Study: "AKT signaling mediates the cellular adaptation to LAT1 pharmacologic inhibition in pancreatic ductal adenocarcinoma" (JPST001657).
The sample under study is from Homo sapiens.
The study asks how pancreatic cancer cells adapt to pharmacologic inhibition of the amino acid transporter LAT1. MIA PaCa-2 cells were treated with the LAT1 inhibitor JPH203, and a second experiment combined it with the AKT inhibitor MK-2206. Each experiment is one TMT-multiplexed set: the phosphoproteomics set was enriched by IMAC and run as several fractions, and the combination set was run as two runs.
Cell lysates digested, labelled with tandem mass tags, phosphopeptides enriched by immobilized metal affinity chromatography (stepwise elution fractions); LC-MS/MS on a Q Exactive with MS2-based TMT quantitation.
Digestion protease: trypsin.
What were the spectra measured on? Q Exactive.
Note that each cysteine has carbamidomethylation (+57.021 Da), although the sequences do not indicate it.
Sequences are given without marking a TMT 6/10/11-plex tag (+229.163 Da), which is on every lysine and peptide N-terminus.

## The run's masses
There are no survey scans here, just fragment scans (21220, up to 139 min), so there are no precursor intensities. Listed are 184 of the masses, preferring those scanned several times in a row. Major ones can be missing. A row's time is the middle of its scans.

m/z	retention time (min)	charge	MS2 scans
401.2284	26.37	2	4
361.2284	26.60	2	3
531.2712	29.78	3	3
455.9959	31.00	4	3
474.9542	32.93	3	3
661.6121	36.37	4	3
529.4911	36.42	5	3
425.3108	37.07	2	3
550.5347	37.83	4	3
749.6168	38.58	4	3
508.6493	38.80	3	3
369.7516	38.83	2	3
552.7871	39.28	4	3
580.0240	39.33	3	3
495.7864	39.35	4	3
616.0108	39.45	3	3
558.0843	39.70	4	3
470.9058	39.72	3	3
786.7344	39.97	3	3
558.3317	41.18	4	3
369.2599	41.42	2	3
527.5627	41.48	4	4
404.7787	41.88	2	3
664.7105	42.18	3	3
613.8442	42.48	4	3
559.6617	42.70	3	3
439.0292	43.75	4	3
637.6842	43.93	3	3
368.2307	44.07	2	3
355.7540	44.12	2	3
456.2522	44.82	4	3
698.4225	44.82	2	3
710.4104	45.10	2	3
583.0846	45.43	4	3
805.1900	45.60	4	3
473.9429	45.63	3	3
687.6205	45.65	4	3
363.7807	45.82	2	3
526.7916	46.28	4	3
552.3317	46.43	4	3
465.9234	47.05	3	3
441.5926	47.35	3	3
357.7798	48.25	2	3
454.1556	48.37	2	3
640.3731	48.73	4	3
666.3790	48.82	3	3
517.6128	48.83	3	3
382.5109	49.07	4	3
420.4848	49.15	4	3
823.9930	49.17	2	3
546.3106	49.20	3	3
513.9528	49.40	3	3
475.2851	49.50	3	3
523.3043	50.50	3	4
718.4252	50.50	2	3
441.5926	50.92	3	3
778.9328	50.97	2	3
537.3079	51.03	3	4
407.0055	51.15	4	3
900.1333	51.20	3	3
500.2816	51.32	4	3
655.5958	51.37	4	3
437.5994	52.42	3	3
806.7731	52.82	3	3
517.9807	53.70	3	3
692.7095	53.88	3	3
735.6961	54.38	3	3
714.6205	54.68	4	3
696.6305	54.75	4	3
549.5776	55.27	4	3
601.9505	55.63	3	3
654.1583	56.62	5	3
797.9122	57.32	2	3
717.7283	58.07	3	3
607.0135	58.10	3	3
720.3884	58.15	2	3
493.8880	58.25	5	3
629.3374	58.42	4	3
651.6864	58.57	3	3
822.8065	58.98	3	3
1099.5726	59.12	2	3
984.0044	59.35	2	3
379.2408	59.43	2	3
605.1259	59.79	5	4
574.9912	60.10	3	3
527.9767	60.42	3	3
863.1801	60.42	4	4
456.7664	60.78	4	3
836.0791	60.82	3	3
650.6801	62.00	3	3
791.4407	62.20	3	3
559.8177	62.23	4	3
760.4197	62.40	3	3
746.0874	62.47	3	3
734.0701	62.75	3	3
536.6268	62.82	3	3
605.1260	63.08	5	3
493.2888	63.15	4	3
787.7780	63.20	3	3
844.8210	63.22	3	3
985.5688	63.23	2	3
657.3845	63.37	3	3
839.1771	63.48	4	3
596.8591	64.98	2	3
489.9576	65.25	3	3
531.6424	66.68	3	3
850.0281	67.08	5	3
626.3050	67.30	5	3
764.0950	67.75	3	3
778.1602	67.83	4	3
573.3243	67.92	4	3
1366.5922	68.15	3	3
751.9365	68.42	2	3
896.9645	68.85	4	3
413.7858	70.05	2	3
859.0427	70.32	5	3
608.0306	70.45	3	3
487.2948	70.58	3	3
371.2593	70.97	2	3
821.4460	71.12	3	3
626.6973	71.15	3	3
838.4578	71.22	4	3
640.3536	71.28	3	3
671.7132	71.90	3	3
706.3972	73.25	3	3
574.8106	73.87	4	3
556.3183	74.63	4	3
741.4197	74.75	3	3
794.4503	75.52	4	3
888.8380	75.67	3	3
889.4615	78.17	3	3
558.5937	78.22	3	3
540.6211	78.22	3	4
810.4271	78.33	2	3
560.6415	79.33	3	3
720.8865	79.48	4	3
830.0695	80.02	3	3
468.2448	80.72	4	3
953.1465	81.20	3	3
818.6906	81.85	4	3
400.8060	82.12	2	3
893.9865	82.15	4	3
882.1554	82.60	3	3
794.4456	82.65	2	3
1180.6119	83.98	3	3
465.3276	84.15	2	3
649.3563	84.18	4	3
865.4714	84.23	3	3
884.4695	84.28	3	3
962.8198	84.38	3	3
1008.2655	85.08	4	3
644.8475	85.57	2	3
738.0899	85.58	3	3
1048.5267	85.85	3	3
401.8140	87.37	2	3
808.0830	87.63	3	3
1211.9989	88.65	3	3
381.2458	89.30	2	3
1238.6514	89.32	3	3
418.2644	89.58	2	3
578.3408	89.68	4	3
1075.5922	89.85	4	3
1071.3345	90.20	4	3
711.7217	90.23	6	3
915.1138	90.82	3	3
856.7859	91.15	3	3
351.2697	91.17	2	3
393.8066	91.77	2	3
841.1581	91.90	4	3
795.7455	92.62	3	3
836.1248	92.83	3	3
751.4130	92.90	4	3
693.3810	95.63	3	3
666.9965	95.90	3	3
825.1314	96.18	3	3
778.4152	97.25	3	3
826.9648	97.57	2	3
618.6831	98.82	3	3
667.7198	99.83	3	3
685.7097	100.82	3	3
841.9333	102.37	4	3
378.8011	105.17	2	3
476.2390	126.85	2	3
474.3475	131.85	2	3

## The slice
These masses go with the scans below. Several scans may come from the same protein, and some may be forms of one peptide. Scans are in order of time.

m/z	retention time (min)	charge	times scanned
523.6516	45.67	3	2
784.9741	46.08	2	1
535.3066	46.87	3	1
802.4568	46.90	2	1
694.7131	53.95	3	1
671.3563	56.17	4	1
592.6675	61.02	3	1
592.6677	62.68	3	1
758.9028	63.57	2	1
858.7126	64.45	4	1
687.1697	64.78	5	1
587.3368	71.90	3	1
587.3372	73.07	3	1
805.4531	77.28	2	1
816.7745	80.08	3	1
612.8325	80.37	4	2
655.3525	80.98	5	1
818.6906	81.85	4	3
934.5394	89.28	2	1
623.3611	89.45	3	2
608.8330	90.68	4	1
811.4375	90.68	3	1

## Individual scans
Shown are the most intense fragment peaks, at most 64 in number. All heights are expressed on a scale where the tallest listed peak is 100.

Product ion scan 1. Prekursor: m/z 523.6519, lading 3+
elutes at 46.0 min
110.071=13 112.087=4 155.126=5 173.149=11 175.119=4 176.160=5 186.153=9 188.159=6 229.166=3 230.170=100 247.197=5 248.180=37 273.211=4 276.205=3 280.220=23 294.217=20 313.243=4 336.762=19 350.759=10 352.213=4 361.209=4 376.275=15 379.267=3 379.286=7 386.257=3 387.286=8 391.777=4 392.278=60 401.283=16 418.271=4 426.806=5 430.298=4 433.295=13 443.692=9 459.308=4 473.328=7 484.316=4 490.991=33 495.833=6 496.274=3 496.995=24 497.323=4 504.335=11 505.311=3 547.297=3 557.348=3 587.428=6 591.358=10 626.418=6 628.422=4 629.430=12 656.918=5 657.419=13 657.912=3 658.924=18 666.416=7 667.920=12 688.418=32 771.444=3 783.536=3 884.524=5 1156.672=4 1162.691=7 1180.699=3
Fragment assignments: cleaved tag at 230.170, b1²⁺ at 294.217, b2²⁺ at 350.759, y1 at 376.275, b3-H3PO4²⁺ at 392.278, y2 at 433.295, b5-H3PO4²⁺ at 484.316, p-H3PO4³⁺ at 490.991, y3 at 504.335, b1 at 587.428, y5 at 688.418
Proposed sequence: KLT(ph)PSAGK
Assignment confidence: 0.99
Other contenders: none

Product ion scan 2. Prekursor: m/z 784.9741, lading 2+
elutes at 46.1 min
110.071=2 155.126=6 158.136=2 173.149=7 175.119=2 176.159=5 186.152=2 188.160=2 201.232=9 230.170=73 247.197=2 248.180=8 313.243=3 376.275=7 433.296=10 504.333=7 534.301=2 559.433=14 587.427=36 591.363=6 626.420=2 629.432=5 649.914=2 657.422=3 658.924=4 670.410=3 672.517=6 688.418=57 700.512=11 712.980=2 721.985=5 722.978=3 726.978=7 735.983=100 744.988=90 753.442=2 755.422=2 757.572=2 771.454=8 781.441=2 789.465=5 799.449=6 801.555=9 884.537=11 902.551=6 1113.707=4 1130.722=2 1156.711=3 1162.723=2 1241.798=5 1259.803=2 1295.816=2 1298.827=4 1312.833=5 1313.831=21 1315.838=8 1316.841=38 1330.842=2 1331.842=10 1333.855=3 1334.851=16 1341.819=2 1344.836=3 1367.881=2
The same neutral mass as scan 1, in a different charge state and at about the same time. Shared peaks include that scan's b1, y1, y2, y3 and y5.
Fragment assignments: cleaved tag at 230.170, y1 at 376.275, y2 at 433.296, y3 at 504.333, a1 at 559.433, b1 at 587.427, y4 at 591.363, y5-H2O at 670.410, a2 at 672.517, y5 at 688.418, b2 at 700.512, p-H3PO4²⁺ at 735.983, y6-H3PO4 at 771.454, y7-H3PO4 at 884.537
Proposed sequence: KLT(ph)PSAGK
Assignment confidence: 0.99
Other contenders: none

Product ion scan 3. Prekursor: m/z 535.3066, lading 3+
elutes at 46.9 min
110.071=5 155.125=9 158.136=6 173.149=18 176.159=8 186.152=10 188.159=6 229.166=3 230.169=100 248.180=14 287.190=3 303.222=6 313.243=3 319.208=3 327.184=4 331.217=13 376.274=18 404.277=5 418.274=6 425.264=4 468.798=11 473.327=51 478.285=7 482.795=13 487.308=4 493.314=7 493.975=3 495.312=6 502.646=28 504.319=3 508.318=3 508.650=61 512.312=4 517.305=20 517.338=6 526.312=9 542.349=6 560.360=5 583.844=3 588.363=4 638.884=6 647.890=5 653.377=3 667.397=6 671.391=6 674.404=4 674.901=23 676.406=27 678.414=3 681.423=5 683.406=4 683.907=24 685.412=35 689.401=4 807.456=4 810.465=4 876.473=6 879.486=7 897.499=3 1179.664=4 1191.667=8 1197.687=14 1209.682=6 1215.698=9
Fragment assignments: cleaved tag at 230.169, a1 at 303.222, b1 at 331.217, y1 at 376.274, b3²⁺ at 418.274, y2 at 473.327, b2 at 478.285, b4²⁺ at 482.795, p-H3PO4³⁺ at 502.646, b5-H3PO4²⁺ at 517.305, y3-H3PO4 at 542.349, y6-H3PO4²⁺ at 588.363, y4-H3PO4 at 671.391
Proposed sequence: TFKES(ph)PK
Assignment confidence: 0.99
Other contenders: none

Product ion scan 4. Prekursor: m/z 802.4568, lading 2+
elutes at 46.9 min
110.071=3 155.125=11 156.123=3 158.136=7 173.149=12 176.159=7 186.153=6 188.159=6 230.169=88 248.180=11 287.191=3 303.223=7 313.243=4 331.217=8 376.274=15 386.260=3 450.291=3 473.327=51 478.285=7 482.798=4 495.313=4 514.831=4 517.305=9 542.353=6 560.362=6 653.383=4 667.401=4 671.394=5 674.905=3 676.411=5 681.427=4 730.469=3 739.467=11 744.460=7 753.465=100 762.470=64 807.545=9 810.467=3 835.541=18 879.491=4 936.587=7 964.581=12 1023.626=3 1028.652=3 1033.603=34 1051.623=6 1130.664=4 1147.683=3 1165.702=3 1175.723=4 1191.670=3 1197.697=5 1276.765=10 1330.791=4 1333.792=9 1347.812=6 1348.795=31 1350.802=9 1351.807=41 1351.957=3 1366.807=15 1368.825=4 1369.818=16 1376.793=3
The same neutral mass as scan 3, at another charge and at about the same time. Recurring here: that scan's b1, b2, b4²⁺, y1 and y2.
Fragment assignments: cleaved tag at 230.169, a1 at 303.223, b1 at 331.217, y1 at 376.274, a2 at 450.291, y2 at 473.327, b2 at 478.285, b4²⁺ at 482.798, y5-H3PO4²⁺ at 514.831, b5-H3PO4²⁺ at 517.305, y3-H3PO4 at 542.353, y4-H3PO4 at 671.394, p-H3PO4²⁺ at 753.465, a3 at 807.545, b3 at 835.541, a4 at 936.587, b4 at 964.581, y5-H3PO4 at 1028.652, b5-H3PO4 at 1033.603, b6-H3PO4 at 1130.664, y6-H3PO4 at 1175.723
Proposed sequence: TFKES(ph)PK
Assignment confidence: 0.99
Other contenders: none

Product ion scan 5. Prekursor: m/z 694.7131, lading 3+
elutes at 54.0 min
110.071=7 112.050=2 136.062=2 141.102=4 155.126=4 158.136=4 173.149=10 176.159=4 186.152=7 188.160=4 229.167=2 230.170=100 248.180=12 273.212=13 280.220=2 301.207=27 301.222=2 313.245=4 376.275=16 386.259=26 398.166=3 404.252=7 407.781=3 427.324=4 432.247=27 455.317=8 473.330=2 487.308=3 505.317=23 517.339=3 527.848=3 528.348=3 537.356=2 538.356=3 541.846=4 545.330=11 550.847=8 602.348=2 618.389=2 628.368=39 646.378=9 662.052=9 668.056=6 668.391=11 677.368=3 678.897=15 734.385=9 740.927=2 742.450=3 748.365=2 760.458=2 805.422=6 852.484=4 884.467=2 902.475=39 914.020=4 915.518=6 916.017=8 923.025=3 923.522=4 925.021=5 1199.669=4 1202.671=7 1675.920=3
Fragment assignments: cleaved tag at 230.170, a1 at 273.212, b1 at 301.207, y1 at 376.275, internal PAGGD at 398.166, a2 at 404.252, internal PK-CO at 427.324, b2 at 432.247, internal PK at 455.317, y2-H2O at 487.308, y2 at 505.317, a3 at 517.339, b6-H3PO4²⁺ at 541.846, b3 at 545.330, b4-H3PO4 at 628.368, p-H3PO4³⁺ at 662.052, y4 at 677.368, y9²⁺ at 678.897, y5 at 734.385, y6 at 805.422, y7-H2O at 884.467, y7 at 902.475
Proposed sequence: AMLT(ph)PKPAGGDEK
Assignment confidence: 0.99
Other contenders: none

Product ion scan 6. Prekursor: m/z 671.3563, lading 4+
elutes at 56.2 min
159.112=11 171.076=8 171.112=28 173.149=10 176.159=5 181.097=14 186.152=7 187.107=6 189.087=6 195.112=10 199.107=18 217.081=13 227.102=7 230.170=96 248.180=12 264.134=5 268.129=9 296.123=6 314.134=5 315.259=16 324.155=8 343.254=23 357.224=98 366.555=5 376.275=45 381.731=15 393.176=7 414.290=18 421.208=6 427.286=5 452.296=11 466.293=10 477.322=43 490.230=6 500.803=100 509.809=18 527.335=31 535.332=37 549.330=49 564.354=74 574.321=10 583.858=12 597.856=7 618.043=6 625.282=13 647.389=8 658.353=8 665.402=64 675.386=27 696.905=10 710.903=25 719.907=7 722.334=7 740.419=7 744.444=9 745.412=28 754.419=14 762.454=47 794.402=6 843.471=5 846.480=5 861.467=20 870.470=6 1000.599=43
Fragment assignments: internal SV-CO at 159.112, internal TS-H2O at 171.076, internal TP-CO at 171.112, internal TP-H2O at 181.097, internal SV at 187.107, internal TS at 189.087, internal PP at 195.112, internal TP at 199.107, internal ES at 217.081, internal PE at 227.102, cleaved tag at 230.170, internal PES-H2O at 296.123, internal PES at 314.134, a1 at 315.259, internal PPE at 324.155, b1 at 343.254, y1 at 376.275, y5²⁺ at 381.731, b2 at 414.290, internal PPPE at 421.208, b4²⁺ at 466.293, y2 at 477.322, b5-H3PO4²⁺ at 500.803, b6-H3PO4²⁺ at 549.330, y3 at 564.354, b3 at 574.321, b7-H3PO4²⁺ at 597.856, internal PPESVD at 625.282, y4-H2O at 647.389, y4 at 665.402, b9-H3PO4²⁺ at 710.903, y5-H2O at 744.444, b10-H3PO4²⁺ at 754.419, y5 at 762.454, b10-H2O²⁺ at 794.402, y6-NH3 at 846.480, b12-H3PO4²⁺ at 861.467, b5-H3PO4 at 1000.599
Proposed sequence: IACKS(ph)PPPESVDTPTSTK
Assignment confidence: 0.99
Other contenders: none

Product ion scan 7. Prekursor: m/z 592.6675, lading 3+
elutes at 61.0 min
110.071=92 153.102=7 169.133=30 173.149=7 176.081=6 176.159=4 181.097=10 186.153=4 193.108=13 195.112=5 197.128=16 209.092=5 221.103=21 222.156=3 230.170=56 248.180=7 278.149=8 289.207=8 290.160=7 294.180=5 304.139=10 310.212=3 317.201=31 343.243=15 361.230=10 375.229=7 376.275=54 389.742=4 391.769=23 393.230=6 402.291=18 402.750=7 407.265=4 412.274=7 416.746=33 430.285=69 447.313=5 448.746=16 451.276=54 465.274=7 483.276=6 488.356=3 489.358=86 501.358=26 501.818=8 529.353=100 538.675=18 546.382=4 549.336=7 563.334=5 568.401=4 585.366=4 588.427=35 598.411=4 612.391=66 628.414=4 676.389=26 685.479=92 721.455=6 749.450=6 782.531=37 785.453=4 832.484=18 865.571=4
Fragment assignments: imm. H at 110.071, internal PV-CO at 169.133, internal PP at 195.112, internal PV at 197.128, cleaved tag at 230.170, a1 at 289.207, internal PPV at 294.180, internal PVL at 310.212, b1 at 317.201, y4²⁺ at 343.243, y1 at 376.275, y5²⁺ at 391.769, a2 at 402.291, internal PPVL at 407.265, b2-H2O at 412.274, b2 at 430.285, b6-H3PO4²⁺ at 448.746, y2 at 489.358, a3 at 501.358, y7-H3PO4²⁺ at 501.818, b3 at 529.353, y3 at 588.427, b4-CH4SO at 612.391, b4 at 676.389, y4 at 685.479, b5-CH4SO at 749.450, y5 at 782.531, y6-H3PO4 at 865.571
Proposed sequence: SLVM(ox)HT(ph)PPVLK
Assignment confidence: 0.99
Other contenders: none

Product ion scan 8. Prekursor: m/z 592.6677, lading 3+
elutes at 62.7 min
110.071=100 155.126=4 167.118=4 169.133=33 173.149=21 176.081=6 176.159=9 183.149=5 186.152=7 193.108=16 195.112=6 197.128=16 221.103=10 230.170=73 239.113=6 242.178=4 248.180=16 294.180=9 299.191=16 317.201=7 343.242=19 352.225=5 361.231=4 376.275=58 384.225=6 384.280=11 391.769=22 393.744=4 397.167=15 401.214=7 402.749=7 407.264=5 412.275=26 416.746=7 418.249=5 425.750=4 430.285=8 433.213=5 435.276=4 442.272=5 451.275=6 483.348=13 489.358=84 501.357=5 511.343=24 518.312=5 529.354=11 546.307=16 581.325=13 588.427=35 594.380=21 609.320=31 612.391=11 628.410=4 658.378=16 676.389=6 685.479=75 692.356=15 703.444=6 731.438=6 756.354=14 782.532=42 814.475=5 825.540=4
The same precursor as scan 7, but 2 min later. A modification may sit on another residue here, which would move the fragments between the two sites. The peaks in common include scan 7's y1, y2, y3, y4, y4²⁺, y5 and y5²⁺.
Fragment assignments: imm. H at 110.071, internal PP-CO at 167.118, internal PV-CO at 169.133, internal PP at 195.112, internal PV at 197.128, internal HT-H2O at 221.103, cleaved tag at 230.170, internal HT at 239.113, internal PPV at 294.180, y4²⁺ at 343.242, y1 at 376.275, y5²⁺ at 391.769, b1 at 397.167, internal PPVL at 407.264, b2-H3PO4 at 412.275, y2 at 489.358, b3-H3PO4 at 511.343, a3 at 581.325, y3 at 588.427, b3 at 609.320, b4-H3PO4 at 658.378, y4 at 685.479, b4-CH4SO at 692.356, b4 at 756.354, y5 at 782.532
Proposed sequence: S(ph)LVM(ox)HTPPVLK
Assignment confidence: 0.99
Other contenders: none

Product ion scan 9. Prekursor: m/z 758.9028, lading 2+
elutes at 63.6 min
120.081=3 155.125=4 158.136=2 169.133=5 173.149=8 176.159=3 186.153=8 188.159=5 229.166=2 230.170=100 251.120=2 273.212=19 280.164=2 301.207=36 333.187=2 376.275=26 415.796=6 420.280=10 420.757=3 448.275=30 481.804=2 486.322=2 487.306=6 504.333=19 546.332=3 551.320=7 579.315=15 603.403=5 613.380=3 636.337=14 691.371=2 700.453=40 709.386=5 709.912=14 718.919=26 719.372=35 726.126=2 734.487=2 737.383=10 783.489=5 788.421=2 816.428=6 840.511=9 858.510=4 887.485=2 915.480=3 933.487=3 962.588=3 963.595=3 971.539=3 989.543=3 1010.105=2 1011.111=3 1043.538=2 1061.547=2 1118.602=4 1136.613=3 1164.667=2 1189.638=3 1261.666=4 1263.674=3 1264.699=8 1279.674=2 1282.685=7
Fragment assignments: imm. F at 120.081, cleaved tag at 230.170, a1 at 273.212, b1 at 301.207, y1 at 376.275, a2 at 420.280, y6-H3PO4²⁺ at 420.757, b2 at 448.275, y2-H2O at 486.322, y2-NH3 at 487.306, y2 at 504.333, a3 at 551.320, b3 at 579.315, y3 at 603.403, b4 at 636.337, y4 at 700.453, p-H3PO4²⁺ at 709.912, b5-H3PO4 at 719.372, y5-H3PO4 at 783.489, b6-H3PO4 at 816.428, y6-H3PO4 at 840.511
Proposed sequence: AFMGT(ph)PVQK
Assignment confidence: 0.99
Other contenders: none

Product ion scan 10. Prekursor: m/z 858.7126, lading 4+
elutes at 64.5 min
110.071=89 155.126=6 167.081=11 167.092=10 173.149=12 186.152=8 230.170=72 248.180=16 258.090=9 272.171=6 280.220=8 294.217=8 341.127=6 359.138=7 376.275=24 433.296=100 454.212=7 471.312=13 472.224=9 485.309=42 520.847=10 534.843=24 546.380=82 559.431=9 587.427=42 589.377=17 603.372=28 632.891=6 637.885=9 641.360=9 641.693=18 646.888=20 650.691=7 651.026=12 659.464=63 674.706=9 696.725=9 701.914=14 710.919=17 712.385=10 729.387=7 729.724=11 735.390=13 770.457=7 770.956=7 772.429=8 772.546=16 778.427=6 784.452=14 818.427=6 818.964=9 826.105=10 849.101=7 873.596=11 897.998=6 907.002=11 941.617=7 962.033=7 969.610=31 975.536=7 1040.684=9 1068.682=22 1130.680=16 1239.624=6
Fragment assignments: imm. H at 110.071, cleaved tag at 230.170, internal PC at 258.090, b1²⁺ at 294.217, internal PCT-H2O at 341.127, internal PCT at 359.138, y1 at 376.275, y2 at 433.296, internal PCTI at 472.224, b5²⁺ at 485.309, b6²⁺ at 534.843, y3 at 546.380, a1 at 559.431, b1 at 587.427, b7²⁺ at 603.372, b8-H2O²⁺ at 637.885, b8²⁺ at 646.888, b14³⁺ at 650.691, b14³⁺ isotope at 651.026, y4 at 659.464, b9-H2O²⁺ at 701.914, b9²⁺ at 710.919, b16³⁺ at 712.385, y5 at 772.546, b10²⁺ at 784.452, b11-H2O²⁺ at 818.964, y6 at 873.596, b13-H2O²⁺ at 897.998, b13²⁺ at 907.002, a5 at 941.617, b5 at 969.610, b14²⁺ at 975.536, a6 at 1040.684, b6 at 1068.682, y8 at 1130.680
Proposed sequence: KPVGEVHSQFSTGHANS(ph)PCTIIIGK
Assignment confidence: 0.80
Other contenders: KPVGEVHSQFS(ph)TGHANSPCTIIIGK - 0.15
Too few site-determining ions to place the modification firmly.

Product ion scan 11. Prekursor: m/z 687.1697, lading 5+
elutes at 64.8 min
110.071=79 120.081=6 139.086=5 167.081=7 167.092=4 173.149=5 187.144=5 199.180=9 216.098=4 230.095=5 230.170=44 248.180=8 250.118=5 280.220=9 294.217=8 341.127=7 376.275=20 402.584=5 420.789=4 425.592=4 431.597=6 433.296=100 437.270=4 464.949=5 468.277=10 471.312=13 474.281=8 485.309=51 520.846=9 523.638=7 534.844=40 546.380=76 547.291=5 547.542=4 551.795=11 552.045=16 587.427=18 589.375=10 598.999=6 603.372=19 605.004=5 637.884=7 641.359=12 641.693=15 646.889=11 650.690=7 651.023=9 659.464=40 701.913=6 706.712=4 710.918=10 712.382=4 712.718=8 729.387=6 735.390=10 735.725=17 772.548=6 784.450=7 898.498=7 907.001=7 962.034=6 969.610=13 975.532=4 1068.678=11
Fragment assignments: imm. H at 110.071, imm. F at 120.081, internal SQ at 216.098, cleaved tag at 230.170, b1²⁺ at 294.217, y1 at 376.275, b7³⁺ at 402.584, b4²⁺ at 420.789, b8³⁺ at 431.597, y2 at 433.296, b9³⁺ at 474.281, b5²⁺ at 485.309, b6²⁺ at 534.844, y3 at 546.380, b1 at 587.427, b7²⁺ at 603.372, b13³⁺ at 605.004, b8-H2O²⁺ at 637.884, b8²⁺ at 646.889, b14³⁺ at 650.690, b14³⁺ isotope at 651.023, y4 at 659.464, b9-H2O²⁺ at 701.913, b9²⁺ at 710.918, b16³⁺ at 712.382, b16³⁺ isotope at 712.718, y5 at 772.548, b10²⁺ at 784.450, b13²⁺ at 907.001, b5 at 969.610, b14²⁺ at 975.532, b6 at 1068.678
Proposed sequence: KPVGEVHSQFSTGHANS(ph)PCTIIIGK
Assignment confidence: 0.80
Other contenders: KPVGEVHSQFSTGHANSPCT(ph)IIIGK - 0.20
Too few site-determining ions to place the modification firmly.

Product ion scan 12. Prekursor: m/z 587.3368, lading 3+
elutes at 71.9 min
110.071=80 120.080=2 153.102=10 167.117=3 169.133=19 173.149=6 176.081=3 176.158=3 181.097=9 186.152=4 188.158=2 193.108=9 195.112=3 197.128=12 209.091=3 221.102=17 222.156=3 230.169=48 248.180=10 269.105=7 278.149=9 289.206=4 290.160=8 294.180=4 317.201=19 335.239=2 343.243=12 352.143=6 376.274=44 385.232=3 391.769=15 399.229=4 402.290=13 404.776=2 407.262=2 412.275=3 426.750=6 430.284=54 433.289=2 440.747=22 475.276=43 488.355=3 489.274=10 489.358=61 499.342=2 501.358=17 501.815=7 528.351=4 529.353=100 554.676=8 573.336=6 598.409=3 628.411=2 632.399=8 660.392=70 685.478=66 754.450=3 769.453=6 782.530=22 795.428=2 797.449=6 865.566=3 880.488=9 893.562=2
Compared with scan 7, the neutral mass is about 15.99 Da lighter. Shared peaks include scan 7's b2, b3, y1, y2, y4, y4²⁺, y5 and y5²⁺. Shifted by that mass: scan 7's b4 to 660.392.
Fragment assignments: imm. H at 110.071, internal PP-CO at 167.117, internal PV-CO at 169.133, internal PP at 195.112, internal PV at 197.128, cleaved tag at 230.169, internal MH at 269.105, a1 at 289.206, internal PPV at 294.180, b1 at 317.201, y4²⁺ at 343.243, y1 at 376.274, y5²⁺ at 391.769, b5²⁺ at 399.229, a2 at 402.290, internal PPVL at 407.262, b2-H2O at 412.275, b2 at 430.284, y6-H3PO4²⁺ at 433.289, b6-H3PO4²⁺ at 440.747, b7-H3PO4²⁺ at 489.274, y2 at 489.358, a3 at 501.358, y7-H3PO4²⁺ at 501.815, b3 at 529.353, p-H3PO4³⁺ at 554.676, a4 at 632.399, b4 at 660.392, y4 at 685.478, a5 at 769.453, y5 at 782.530, b5 at 797.449, y6-H3PO4 at 865.566, b6-H3PO4 at 880.488
Proposed sequence: SLVMHT(ph)PPVLK
Assignment confidence: 0.99
Other contenders: none

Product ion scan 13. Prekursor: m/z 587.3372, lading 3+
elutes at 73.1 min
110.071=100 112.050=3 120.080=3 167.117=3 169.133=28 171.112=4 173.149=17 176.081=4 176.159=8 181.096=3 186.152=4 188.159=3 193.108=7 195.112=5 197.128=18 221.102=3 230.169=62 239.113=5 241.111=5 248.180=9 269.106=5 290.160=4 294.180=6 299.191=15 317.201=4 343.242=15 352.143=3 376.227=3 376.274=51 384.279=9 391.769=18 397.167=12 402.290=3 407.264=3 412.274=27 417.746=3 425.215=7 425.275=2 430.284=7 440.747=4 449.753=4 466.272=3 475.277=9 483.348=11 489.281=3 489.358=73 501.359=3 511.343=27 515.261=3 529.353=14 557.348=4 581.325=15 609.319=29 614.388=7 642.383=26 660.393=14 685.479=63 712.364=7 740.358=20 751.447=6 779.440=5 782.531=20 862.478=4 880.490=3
Same precursor as scan 12. A modification may sit on another residue here, which would move the fragments between the two sites. The peaks in common include scan 12's y1, y2, y4, y4²⁺, y5 and y5²⁺.
Fragment assignments: imm. H at 110.071, internal PP-CO at 167.117, internal PV-CO at 169.133, internal PP at 195.112, internal PV at 197.128, internal HT-H2O at 221.102, cleaved tag at 230.169, internal HT at 239.113, internal MH-CO at 241.111, internal MH at 269.106, internal PPV at 294.180, y4²⁺ at 343.242, y1 at 376.274, y5²⁺ at 391.769, b1 at 397.167, internal PPVL at 407.264, b2-H3PO4 at 412.274, b6-H3PO4²⁺ at 440.747, y2 at 489.358, b3-H3PO4 at 511.343, p-H2O³⁺ at 581.325, b3 at 609.319, b4-H3PO4 at 642.383, y4 at 685.479, a4 at 712.364, b4 at 740.358, b5-H3PO4 at 779.440, y5 at 782.531, b6-H3PO4 at 880.490
Proposed sequence: S(ph)LVMHTPPVLK
Assignment confidence: 0.99
Other contenders: none

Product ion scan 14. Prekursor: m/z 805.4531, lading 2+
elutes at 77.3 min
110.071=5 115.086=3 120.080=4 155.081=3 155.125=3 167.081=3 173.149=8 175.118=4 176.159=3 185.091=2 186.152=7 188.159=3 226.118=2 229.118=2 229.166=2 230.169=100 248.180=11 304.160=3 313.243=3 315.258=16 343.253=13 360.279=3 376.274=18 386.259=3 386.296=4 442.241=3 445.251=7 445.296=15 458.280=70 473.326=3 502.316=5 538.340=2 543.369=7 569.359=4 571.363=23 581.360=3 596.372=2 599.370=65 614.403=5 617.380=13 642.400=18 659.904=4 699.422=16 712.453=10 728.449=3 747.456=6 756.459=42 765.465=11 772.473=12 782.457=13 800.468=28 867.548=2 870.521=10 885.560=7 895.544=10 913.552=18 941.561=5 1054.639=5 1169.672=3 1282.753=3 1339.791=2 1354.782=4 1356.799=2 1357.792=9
Fragment assignments: internal PG at 155.081, internal DL at 229.118, cleaved tag at 230.169, a1 at 315.258, b1 at 343.253, y1 at 376.274, y2-H3PO4 at 445.296, b2 at 458.280, y3-H3PO4 at 502.316, a3 at 543.369, b3 at 571.363, y4-H3PO4 at 599.370, a4 at 614.403, b4 at 642.400, b5 at 699.422, y5-H3PO4 at 712.453, p-H3PO4²⁺ at 756.459, a6 at 772.473, b6-H2O at 782.457, b6 at 800.468, y7-H3PO4 at 870.521, a7 at 885.560, b7-H2O at 895.544, b7 at 913.552, y8-H3PO4 at 941.561, y9-H3PO4 at 1054.639, y10-H3PO4 at 1169.672
Proposed sequence: LDLAGTLPGS(ph)K
Assignment confidence: 0.99
Other contenders: none

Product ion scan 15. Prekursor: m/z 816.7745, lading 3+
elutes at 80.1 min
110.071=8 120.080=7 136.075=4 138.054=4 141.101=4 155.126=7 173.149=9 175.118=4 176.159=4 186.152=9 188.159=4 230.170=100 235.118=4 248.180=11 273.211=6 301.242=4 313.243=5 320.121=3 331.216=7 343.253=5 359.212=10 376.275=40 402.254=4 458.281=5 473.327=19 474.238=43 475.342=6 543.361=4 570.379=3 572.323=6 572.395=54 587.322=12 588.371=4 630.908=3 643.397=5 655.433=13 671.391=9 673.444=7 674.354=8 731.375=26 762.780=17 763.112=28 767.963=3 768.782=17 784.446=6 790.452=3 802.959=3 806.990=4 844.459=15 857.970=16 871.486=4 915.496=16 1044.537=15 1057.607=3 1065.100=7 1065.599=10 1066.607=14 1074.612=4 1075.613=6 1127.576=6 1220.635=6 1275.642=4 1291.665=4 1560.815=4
Fragment assignments: imm. F at 120.080, cleaved tag at 230.170, a1 at 331.216, b1 at 359.212, y1 at 376.275, b2 at 474.238, y2 at 475.342, y3 at 572.395, b3 at 587.322, y4-H3PO4 at 655.433, b4 at 674.354, b5 at 731.375, b6 at 844.459, b7 at 915.496, b8 at 1044.537, b9-CH4SO at 1127.576
Proposed sequence: EDLSGIAEM(ox)FKT(ph)PVK
Assignment confidence: 0.99
Other contenders: none

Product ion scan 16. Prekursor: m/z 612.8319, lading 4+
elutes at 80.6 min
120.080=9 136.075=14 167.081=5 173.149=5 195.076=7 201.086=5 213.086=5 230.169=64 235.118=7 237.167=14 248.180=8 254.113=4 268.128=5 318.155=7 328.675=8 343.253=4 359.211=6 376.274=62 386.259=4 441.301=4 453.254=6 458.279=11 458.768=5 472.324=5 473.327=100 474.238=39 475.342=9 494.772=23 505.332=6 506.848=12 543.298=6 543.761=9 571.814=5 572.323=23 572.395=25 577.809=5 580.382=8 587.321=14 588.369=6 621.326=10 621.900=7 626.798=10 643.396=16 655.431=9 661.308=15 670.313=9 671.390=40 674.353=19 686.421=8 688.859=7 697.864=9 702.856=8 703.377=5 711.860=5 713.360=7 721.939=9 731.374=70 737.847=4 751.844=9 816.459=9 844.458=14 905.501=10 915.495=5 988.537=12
Same neutral mass as scan 15, at another charge. The peaks in common include that scan's b3, b4, b5, b6, b7, y1, y2 and y3.
Fragment assignments: imm. F at 120.080, cleaved tag at 230.169, b1 at 359.211, y1 at 376.274, b2 at 474.238, y2 at 475.342, y5-H3PO4²⁺ at 506.848, y3 at 572.395, y6-H3PO4²⁺ at 580.382, b3 at 587.321, y12³⁺ at 621.326, y4-H3PO4 at 655.431, b4 at 674.353, a5 at 703.377, b5-H2O at 713.360, b5 at 731.374, a6 at 816.459, b6 at 844.458, b7 at 915.495
Proposed sequence: EDLSGIAEM(ox)FKT(ph)PVK
Assignment confidence: 0.99
Other contenders: none

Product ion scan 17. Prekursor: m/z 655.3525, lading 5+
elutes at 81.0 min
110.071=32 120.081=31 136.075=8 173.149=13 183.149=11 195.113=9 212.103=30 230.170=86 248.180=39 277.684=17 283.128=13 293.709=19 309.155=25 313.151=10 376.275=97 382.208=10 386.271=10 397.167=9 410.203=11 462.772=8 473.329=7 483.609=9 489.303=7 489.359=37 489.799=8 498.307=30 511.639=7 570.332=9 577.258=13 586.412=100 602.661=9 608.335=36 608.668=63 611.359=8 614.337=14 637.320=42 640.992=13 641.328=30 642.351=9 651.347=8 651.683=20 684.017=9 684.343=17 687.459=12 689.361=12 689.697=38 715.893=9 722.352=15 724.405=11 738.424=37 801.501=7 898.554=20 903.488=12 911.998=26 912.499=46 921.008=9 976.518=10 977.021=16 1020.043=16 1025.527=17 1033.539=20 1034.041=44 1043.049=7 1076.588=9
Fragment assignments: imm. H at 110.071, imm. F at 120.081, internal PP at 195.113, internal PN at 212.103, cleaved tag at 230.170, b3-H3PO4²⁺ at 277.684, y3²⁺ at 293.709, internal PPN at 309.155, internal PNT at 313.151, y1 at 376.275, b1 at 386.271, internal PPNT at 410.203, y7-H2O²⁺ at 489.303, y2 at 489.359, y7²⁺ at 498.307, y3 at 586.412, b9-H3PO4²⁺ at 611.359, b14³⁺ at 640.992, b14³⁺ isotope at 641.328, b9-H2O²⁺ at 651.347, y4 at 687.459, b11-H3PO4²⁺ at 724.405, y5 at 801.501, y6 at 898.554, b14-H3PO4²⁺ at 911.998, b14-H3PO4²⁺ isotope at 912.499, b15-H3PO4²⁺ at 976.518, y15²⁺ at 977.021, b16-H3PO4²⁺ at 1033.539, b16-H3PO4²⁺ isotope at 1034.041
Proposed sequence: RVS(ph)FGGHLRPELFDENLPPNTPLK with an M+1 precursor
Assignment confidence: 0.90
Other contenders: RVS(ph)FGGHLRPELFDEN(deam)LPPNTPLK - 0.05
The 1 Da shift has two readings: isotope or deamidation.

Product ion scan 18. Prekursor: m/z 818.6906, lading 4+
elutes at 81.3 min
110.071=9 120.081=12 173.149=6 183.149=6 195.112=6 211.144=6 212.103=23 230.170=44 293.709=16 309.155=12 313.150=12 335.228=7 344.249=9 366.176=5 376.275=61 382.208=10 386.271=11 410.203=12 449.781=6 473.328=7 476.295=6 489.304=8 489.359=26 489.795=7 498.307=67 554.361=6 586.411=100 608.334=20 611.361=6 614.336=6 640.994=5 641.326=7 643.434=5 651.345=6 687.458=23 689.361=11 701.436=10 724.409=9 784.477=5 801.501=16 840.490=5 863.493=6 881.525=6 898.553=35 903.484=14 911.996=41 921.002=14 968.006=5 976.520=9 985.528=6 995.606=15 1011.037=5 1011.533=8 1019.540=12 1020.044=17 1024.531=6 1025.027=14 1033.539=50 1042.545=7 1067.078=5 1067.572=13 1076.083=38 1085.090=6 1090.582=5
Fragment assignments: imm. H at 110.071, imm. F at 120.081, internal LP-CO at 183.149, internal PP at 195.112, internal LP at 211.144, internal PN at 212.103, cleaved tag at 230.170, y3²⁺ at 293.709, internal PPN at 309.155, internal PNT at 313.150, y4-H2O²⁺ at 335.228, y1 at 376.275, b1 at 386.271, internal PPNT at 410.203, y6²⁺ at 449.781, y7-H2O²⁺ at 489.304, y2 at 489.359, y7-NH3²⁺ at 489.795, y7²⁺ at 498.307, b3-H3PO4 at 554.361, y3 at 586.411, b9-H3PO4²⁺ at 611.361, b14³⁺ at 640.994, b14³⁺ isotope at 641.326, b9-H2O²⁺ at 651.345, y4 at 687.458, b11-H3PO4²⁺ at 724.409, y5-NH3 at 784.477, y5 at 801.501, y6-NH3 at 881.525, y6 at 898.553, b14-H3PO4²⁺ at 911.996, b15-H3PO4²⁺ at 976.520, y7 at 995.606, b16-H3PO4²⁺ at 1033.539
Proposed sequence: RVS(ph)FGGHLRPELFDENLPPNTPLK
Assignment confidence: 0.99
Other contenders: none

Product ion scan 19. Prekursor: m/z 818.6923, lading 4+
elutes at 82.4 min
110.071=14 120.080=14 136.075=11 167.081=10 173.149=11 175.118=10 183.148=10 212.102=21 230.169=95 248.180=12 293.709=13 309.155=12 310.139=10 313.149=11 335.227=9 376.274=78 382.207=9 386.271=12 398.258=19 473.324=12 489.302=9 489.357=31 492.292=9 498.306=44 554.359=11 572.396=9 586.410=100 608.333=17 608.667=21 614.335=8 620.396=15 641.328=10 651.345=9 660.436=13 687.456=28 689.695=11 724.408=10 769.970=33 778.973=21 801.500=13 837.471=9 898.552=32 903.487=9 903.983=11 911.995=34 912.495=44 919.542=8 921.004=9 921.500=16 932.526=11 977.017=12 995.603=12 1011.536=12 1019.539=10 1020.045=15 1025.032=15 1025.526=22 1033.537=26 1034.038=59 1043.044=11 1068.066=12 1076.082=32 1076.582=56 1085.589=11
Same precursor as scan 18. Shared peaks include that scan's y2, y3, y3²⁺, y4, y5, y6, y7 and y7²⁺.
Fragment assignments: imm. H at 110.071, imm. F at 120.080, internal PN at 212.102, cleaved tag at 230.169, y3²⁺ at 293.709, internal PPN at 309.155, internal PNT at 313.149, y4-H2O²⁺ at 335.227, y1 at 376.274, b1 at 386.271, y7-H2O²⁺ at 489.302, y2 at 489.357, y7²⁺ at 498.306, b3-H3PO4 at 554.359, y3 at 586.410, b9-H2O²⁺ at 651.345, y4 at 687.456, b11-H3PO4²⁺ at 724.408, y5 at 801.500, y6 at 898.552, b14-H3PO4²⁺ at 911.995, b14-H3PO4²⁺ isotope at 912.495, y7 at 995.603, b16-H3PO4²⁺ at 1033.537, b16-H3PO4²⁺ isotope at 1034.038
Proposed sequence: RVS(ph)FGGHLRPELFDENLPPNTPLK
Assignment confidence: 0.99
Other contenders: none

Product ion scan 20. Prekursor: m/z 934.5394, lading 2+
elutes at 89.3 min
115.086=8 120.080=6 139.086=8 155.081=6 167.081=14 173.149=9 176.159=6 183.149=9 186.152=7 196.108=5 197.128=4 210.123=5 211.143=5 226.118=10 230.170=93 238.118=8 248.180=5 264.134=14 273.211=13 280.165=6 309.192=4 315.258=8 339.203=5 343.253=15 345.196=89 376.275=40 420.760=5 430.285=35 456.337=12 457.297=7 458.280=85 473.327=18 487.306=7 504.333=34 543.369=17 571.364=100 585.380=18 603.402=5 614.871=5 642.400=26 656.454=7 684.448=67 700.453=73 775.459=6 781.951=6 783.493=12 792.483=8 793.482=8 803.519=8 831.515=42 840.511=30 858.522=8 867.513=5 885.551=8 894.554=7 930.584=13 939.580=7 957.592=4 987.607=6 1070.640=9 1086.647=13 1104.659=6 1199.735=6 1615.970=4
Fragment assignments: imm. F at 120.080, internal PV at 197.128, cleaved tag at 230.170, b1 at 345.196, y1 at 376.275, y6-H3PO4²⁺ at 420.760, a2 at 430.285, b2 at 458.280, y2-NH3 at 487.306, y2 at 504.333, a3 at 543.369, b3 at 571.364, y3 at 603.402, a4 at 656.454, b4 at 684.448, y4 at 700.453, y5-H3PO4 at 783.493, a5 at 803.519, b5 at 831.515, y6-H3PO4 at 840.511, p-H3PO4²⁺ at 885.551, b6 at 930.584, y7-H3PO4 at 939.580, b7 at 987.607, b8-H3PO4 at 1070.640, y8-H3PO4 at 1086.647, y9-H3PO4 at 1199.735
Proposed sequence: DIIIFVGT(ph)PVQK
Assignment confidence: 0.99
Other contenders: none

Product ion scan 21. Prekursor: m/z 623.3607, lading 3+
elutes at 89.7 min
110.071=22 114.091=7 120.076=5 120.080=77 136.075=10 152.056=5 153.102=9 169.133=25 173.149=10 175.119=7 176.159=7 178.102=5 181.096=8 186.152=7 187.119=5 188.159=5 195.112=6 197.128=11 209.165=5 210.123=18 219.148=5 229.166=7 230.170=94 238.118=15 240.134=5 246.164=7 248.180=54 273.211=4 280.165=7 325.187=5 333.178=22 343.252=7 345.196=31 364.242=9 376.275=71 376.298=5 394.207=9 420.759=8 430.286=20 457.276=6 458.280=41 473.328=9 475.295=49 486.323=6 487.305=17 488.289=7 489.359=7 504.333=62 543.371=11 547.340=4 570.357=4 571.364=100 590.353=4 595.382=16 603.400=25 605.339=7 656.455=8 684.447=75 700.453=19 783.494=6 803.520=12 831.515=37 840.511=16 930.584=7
Same neutral mass as scan 20, at another charge and at about the same time. The peaks in common include that scan's b3, b4, b5, b6, y1, y2, y3 and y4.
Fragment assignments: imm. F at 120.080, internal PV-CO at 169.133, internal PV at 197.128, cleaved tag at 230.170, internal PVQ at 325.187, b1 at 345.196, y1 at 376.275, y6-H3PO4²⁺ at 420.759, a2 at 430.286, b2 at 458.280, y2-H2O at 486.323, y2-NH3 at 487.305, y2 at 504.333, a3 at 543.371, b3 at 571.364, y3 at 603.400, a4 at 656.455, b4 at 684.447, y4 at 700.453, y5-H3PO4 at 783.494, a5 at 803.520, b5 at 831.515, y6-H3PO4 at 840.511, b6 at 930.584
Proposed sequence: DIIIFVGT(ph)PVQK
Assignment confidence: 0.99
Other contenders: none

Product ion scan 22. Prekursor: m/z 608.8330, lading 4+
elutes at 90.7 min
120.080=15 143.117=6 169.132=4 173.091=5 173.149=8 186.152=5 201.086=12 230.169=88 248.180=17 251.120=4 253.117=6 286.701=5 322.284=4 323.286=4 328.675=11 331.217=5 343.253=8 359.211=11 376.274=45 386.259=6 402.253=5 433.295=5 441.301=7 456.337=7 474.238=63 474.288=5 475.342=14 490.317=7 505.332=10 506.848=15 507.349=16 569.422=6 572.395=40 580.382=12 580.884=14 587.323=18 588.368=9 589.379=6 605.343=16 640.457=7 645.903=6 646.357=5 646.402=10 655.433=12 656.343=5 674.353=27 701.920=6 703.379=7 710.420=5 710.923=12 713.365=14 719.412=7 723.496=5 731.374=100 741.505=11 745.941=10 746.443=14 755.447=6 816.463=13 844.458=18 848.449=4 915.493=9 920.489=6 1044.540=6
Relative to scan 16, the neutral mass is about 16.00 Da lighter. The peaks in common include scan 16's b3, b4, b5, b6, b7, y1, y2 and y3.
Fragment assignments: imm. F at 120.080, internal AE-CO at 173.091, internal AE at 201.086, cleaved tag at 230.169, y3²⁺ at 286.701, a1 at 331.217, b1 at 359.211, y1 at 376.274, b2 at 474.238, y2 at 475.342, internal FK at 505.332, y5-H3PO4²⁺ at 506.848, y5-H3PO4²⁺ isotope at 507.349, y3 at 572.395, y6-H3PO4²⁺ at 580.382, y6-H3PO4²⁺ isotope at 580.884, b3 at 587.323, y7-H3PO4²⁺ at 645.903, a4 at 646.357, y7-H3PO4²⁺ isotope at 646.402, y4-H3PO4 at 655.433, b4-H2O at 656.343, b4 at 674.353, a5 at 703.379, y8-H3PO4²⁺ at 710.420, b5-H2O at 713.365, b5 at 731.374, y9-H3PO4²⁺ at 745.941, y9-H3PO4²⁺ isotope at 746.443, a6 at 816.463, b6 at 844.458, b7 at 915.493, b8 at 1044.540
Proposed sequence: EDLSGIAEMFKT(ph)PVK
Assignment confidence: 0.99
Other contenders: none

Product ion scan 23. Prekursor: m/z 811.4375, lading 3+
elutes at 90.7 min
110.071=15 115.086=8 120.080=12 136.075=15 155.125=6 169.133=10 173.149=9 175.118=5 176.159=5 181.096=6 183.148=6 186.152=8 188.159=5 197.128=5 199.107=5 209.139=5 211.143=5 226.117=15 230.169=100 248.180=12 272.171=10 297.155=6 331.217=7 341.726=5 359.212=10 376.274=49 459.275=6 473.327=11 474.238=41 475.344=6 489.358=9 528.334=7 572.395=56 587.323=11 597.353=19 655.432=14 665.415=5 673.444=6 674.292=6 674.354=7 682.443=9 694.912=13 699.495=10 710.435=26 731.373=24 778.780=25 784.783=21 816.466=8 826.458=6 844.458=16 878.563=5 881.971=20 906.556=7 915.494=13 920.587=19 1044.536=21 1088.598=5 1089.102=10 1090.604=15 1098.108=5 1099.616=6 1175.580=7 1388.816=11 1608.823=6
Same neutral mass as scan 22, in a different charge state and at about the same time. The peaks in common include that scan's b4, b5, b6, b7, b8, y1, y2 and y3.
Fragment assignments: imm. F at 120.080, internal PV-CO at 169.133, internal PV at 197.128, cleaved tag at 230.169, a1 at 331.217, b1 at 359.212, y1 at 376.274, b2 at 474.238, y2 at 475.344, y3 at 572.395, b3 at 587.323, y4-H3PO4 at 655.432, b4 at 674.354, b5 at 731.373, p-H3PO4³⁺ at 778.780, a6 at 816.466, b6 at 844.458, b12-H3PO4²⁺ at 881.971, b7 at 915.494, b8 at 1044.536, b9 at 1175.580
Proposed sequence: EDLSGIAEMFKT(ph)PVK
Assignment confidence: 0.90
Other contenders: none

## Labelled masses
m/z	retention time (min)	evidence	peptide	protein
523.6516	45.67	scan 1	KLT(ph)PSAGK	MKI67
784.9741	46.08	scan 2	KLT(ph)PSAGK	MKI67
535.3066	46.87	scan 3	TFKES(ph)PK	MKI67
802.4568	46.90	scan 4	TFKES(ph)PK	MKI67
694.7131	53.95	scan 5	AMLT(ph)PKPAGGDEK	MKI67
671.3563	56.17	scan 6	IACKS(ph)PPPESVDTPTSTK	MKI67
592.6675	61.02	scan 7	SLVM(ox)HT(ph)PPVLK	MKI67
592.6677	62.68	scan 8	S(ph)LVM(ox)HTPPVLK	MKI67
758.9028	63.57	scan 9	AFMGT(ph)PVQK	MKI67
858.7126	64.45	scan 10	KPVGEVHSQFSTGHANS(ph)PCTIIIGK (site uncertain)	MKI67
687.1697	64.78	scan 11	KPVGEVHSQFSTGHANS(ph)PCTIIIGK (site uncertain)	MKI67
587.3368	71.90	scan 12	SLVMHT(ph)PPVLK	MKI67
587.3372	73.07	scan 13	S(ph)LVMHTPPVLK	MKI67
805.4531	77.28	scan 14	LDLAGTLPGS(ph)K	MKI67
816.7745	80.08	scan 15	EDLSGIAEM(ox)FKT(ph)PVK	MKI67
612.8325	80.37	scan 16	EDLSGIAEM(ox)FKT(ph)PVK	MKI67
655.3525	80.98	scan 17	RVS(ph)FGGHLRPELFDENLPPNTPLK with an M+1 precursor	MKI67
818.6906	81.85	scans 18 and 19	RVS(ph)FGGHLRPELFDENLPPNTPLK	MKI67
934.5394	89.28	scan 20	DIIIFVGT(ph)PVQK	MKI67
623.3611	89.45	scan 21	DIIIFVGT(ph)PVQK	MKI67
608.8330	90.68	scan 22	EDLSGIAEMFKT(ph)PVK	MKI67
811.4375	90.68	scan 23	EDLSGIAEMFKT(ph)PVK	MKI67

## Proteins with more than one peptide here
- Scans 1, 2, 3, 4, 5, 6, 7, 8, 9, 10, 11, 12, 13, 14, 15, 16, 17, 18, 19, 20, 21, 22 and 23: 11 peptides of Proliferation marker protein Ki-67 (MKI67, P46013). These scans cover residues 505-528, 538-548, 697-721, 750-764, 1067-1073, 1127-1144, 1165-1185, 1189-1208 and 1308-1319 of its 3256 residues.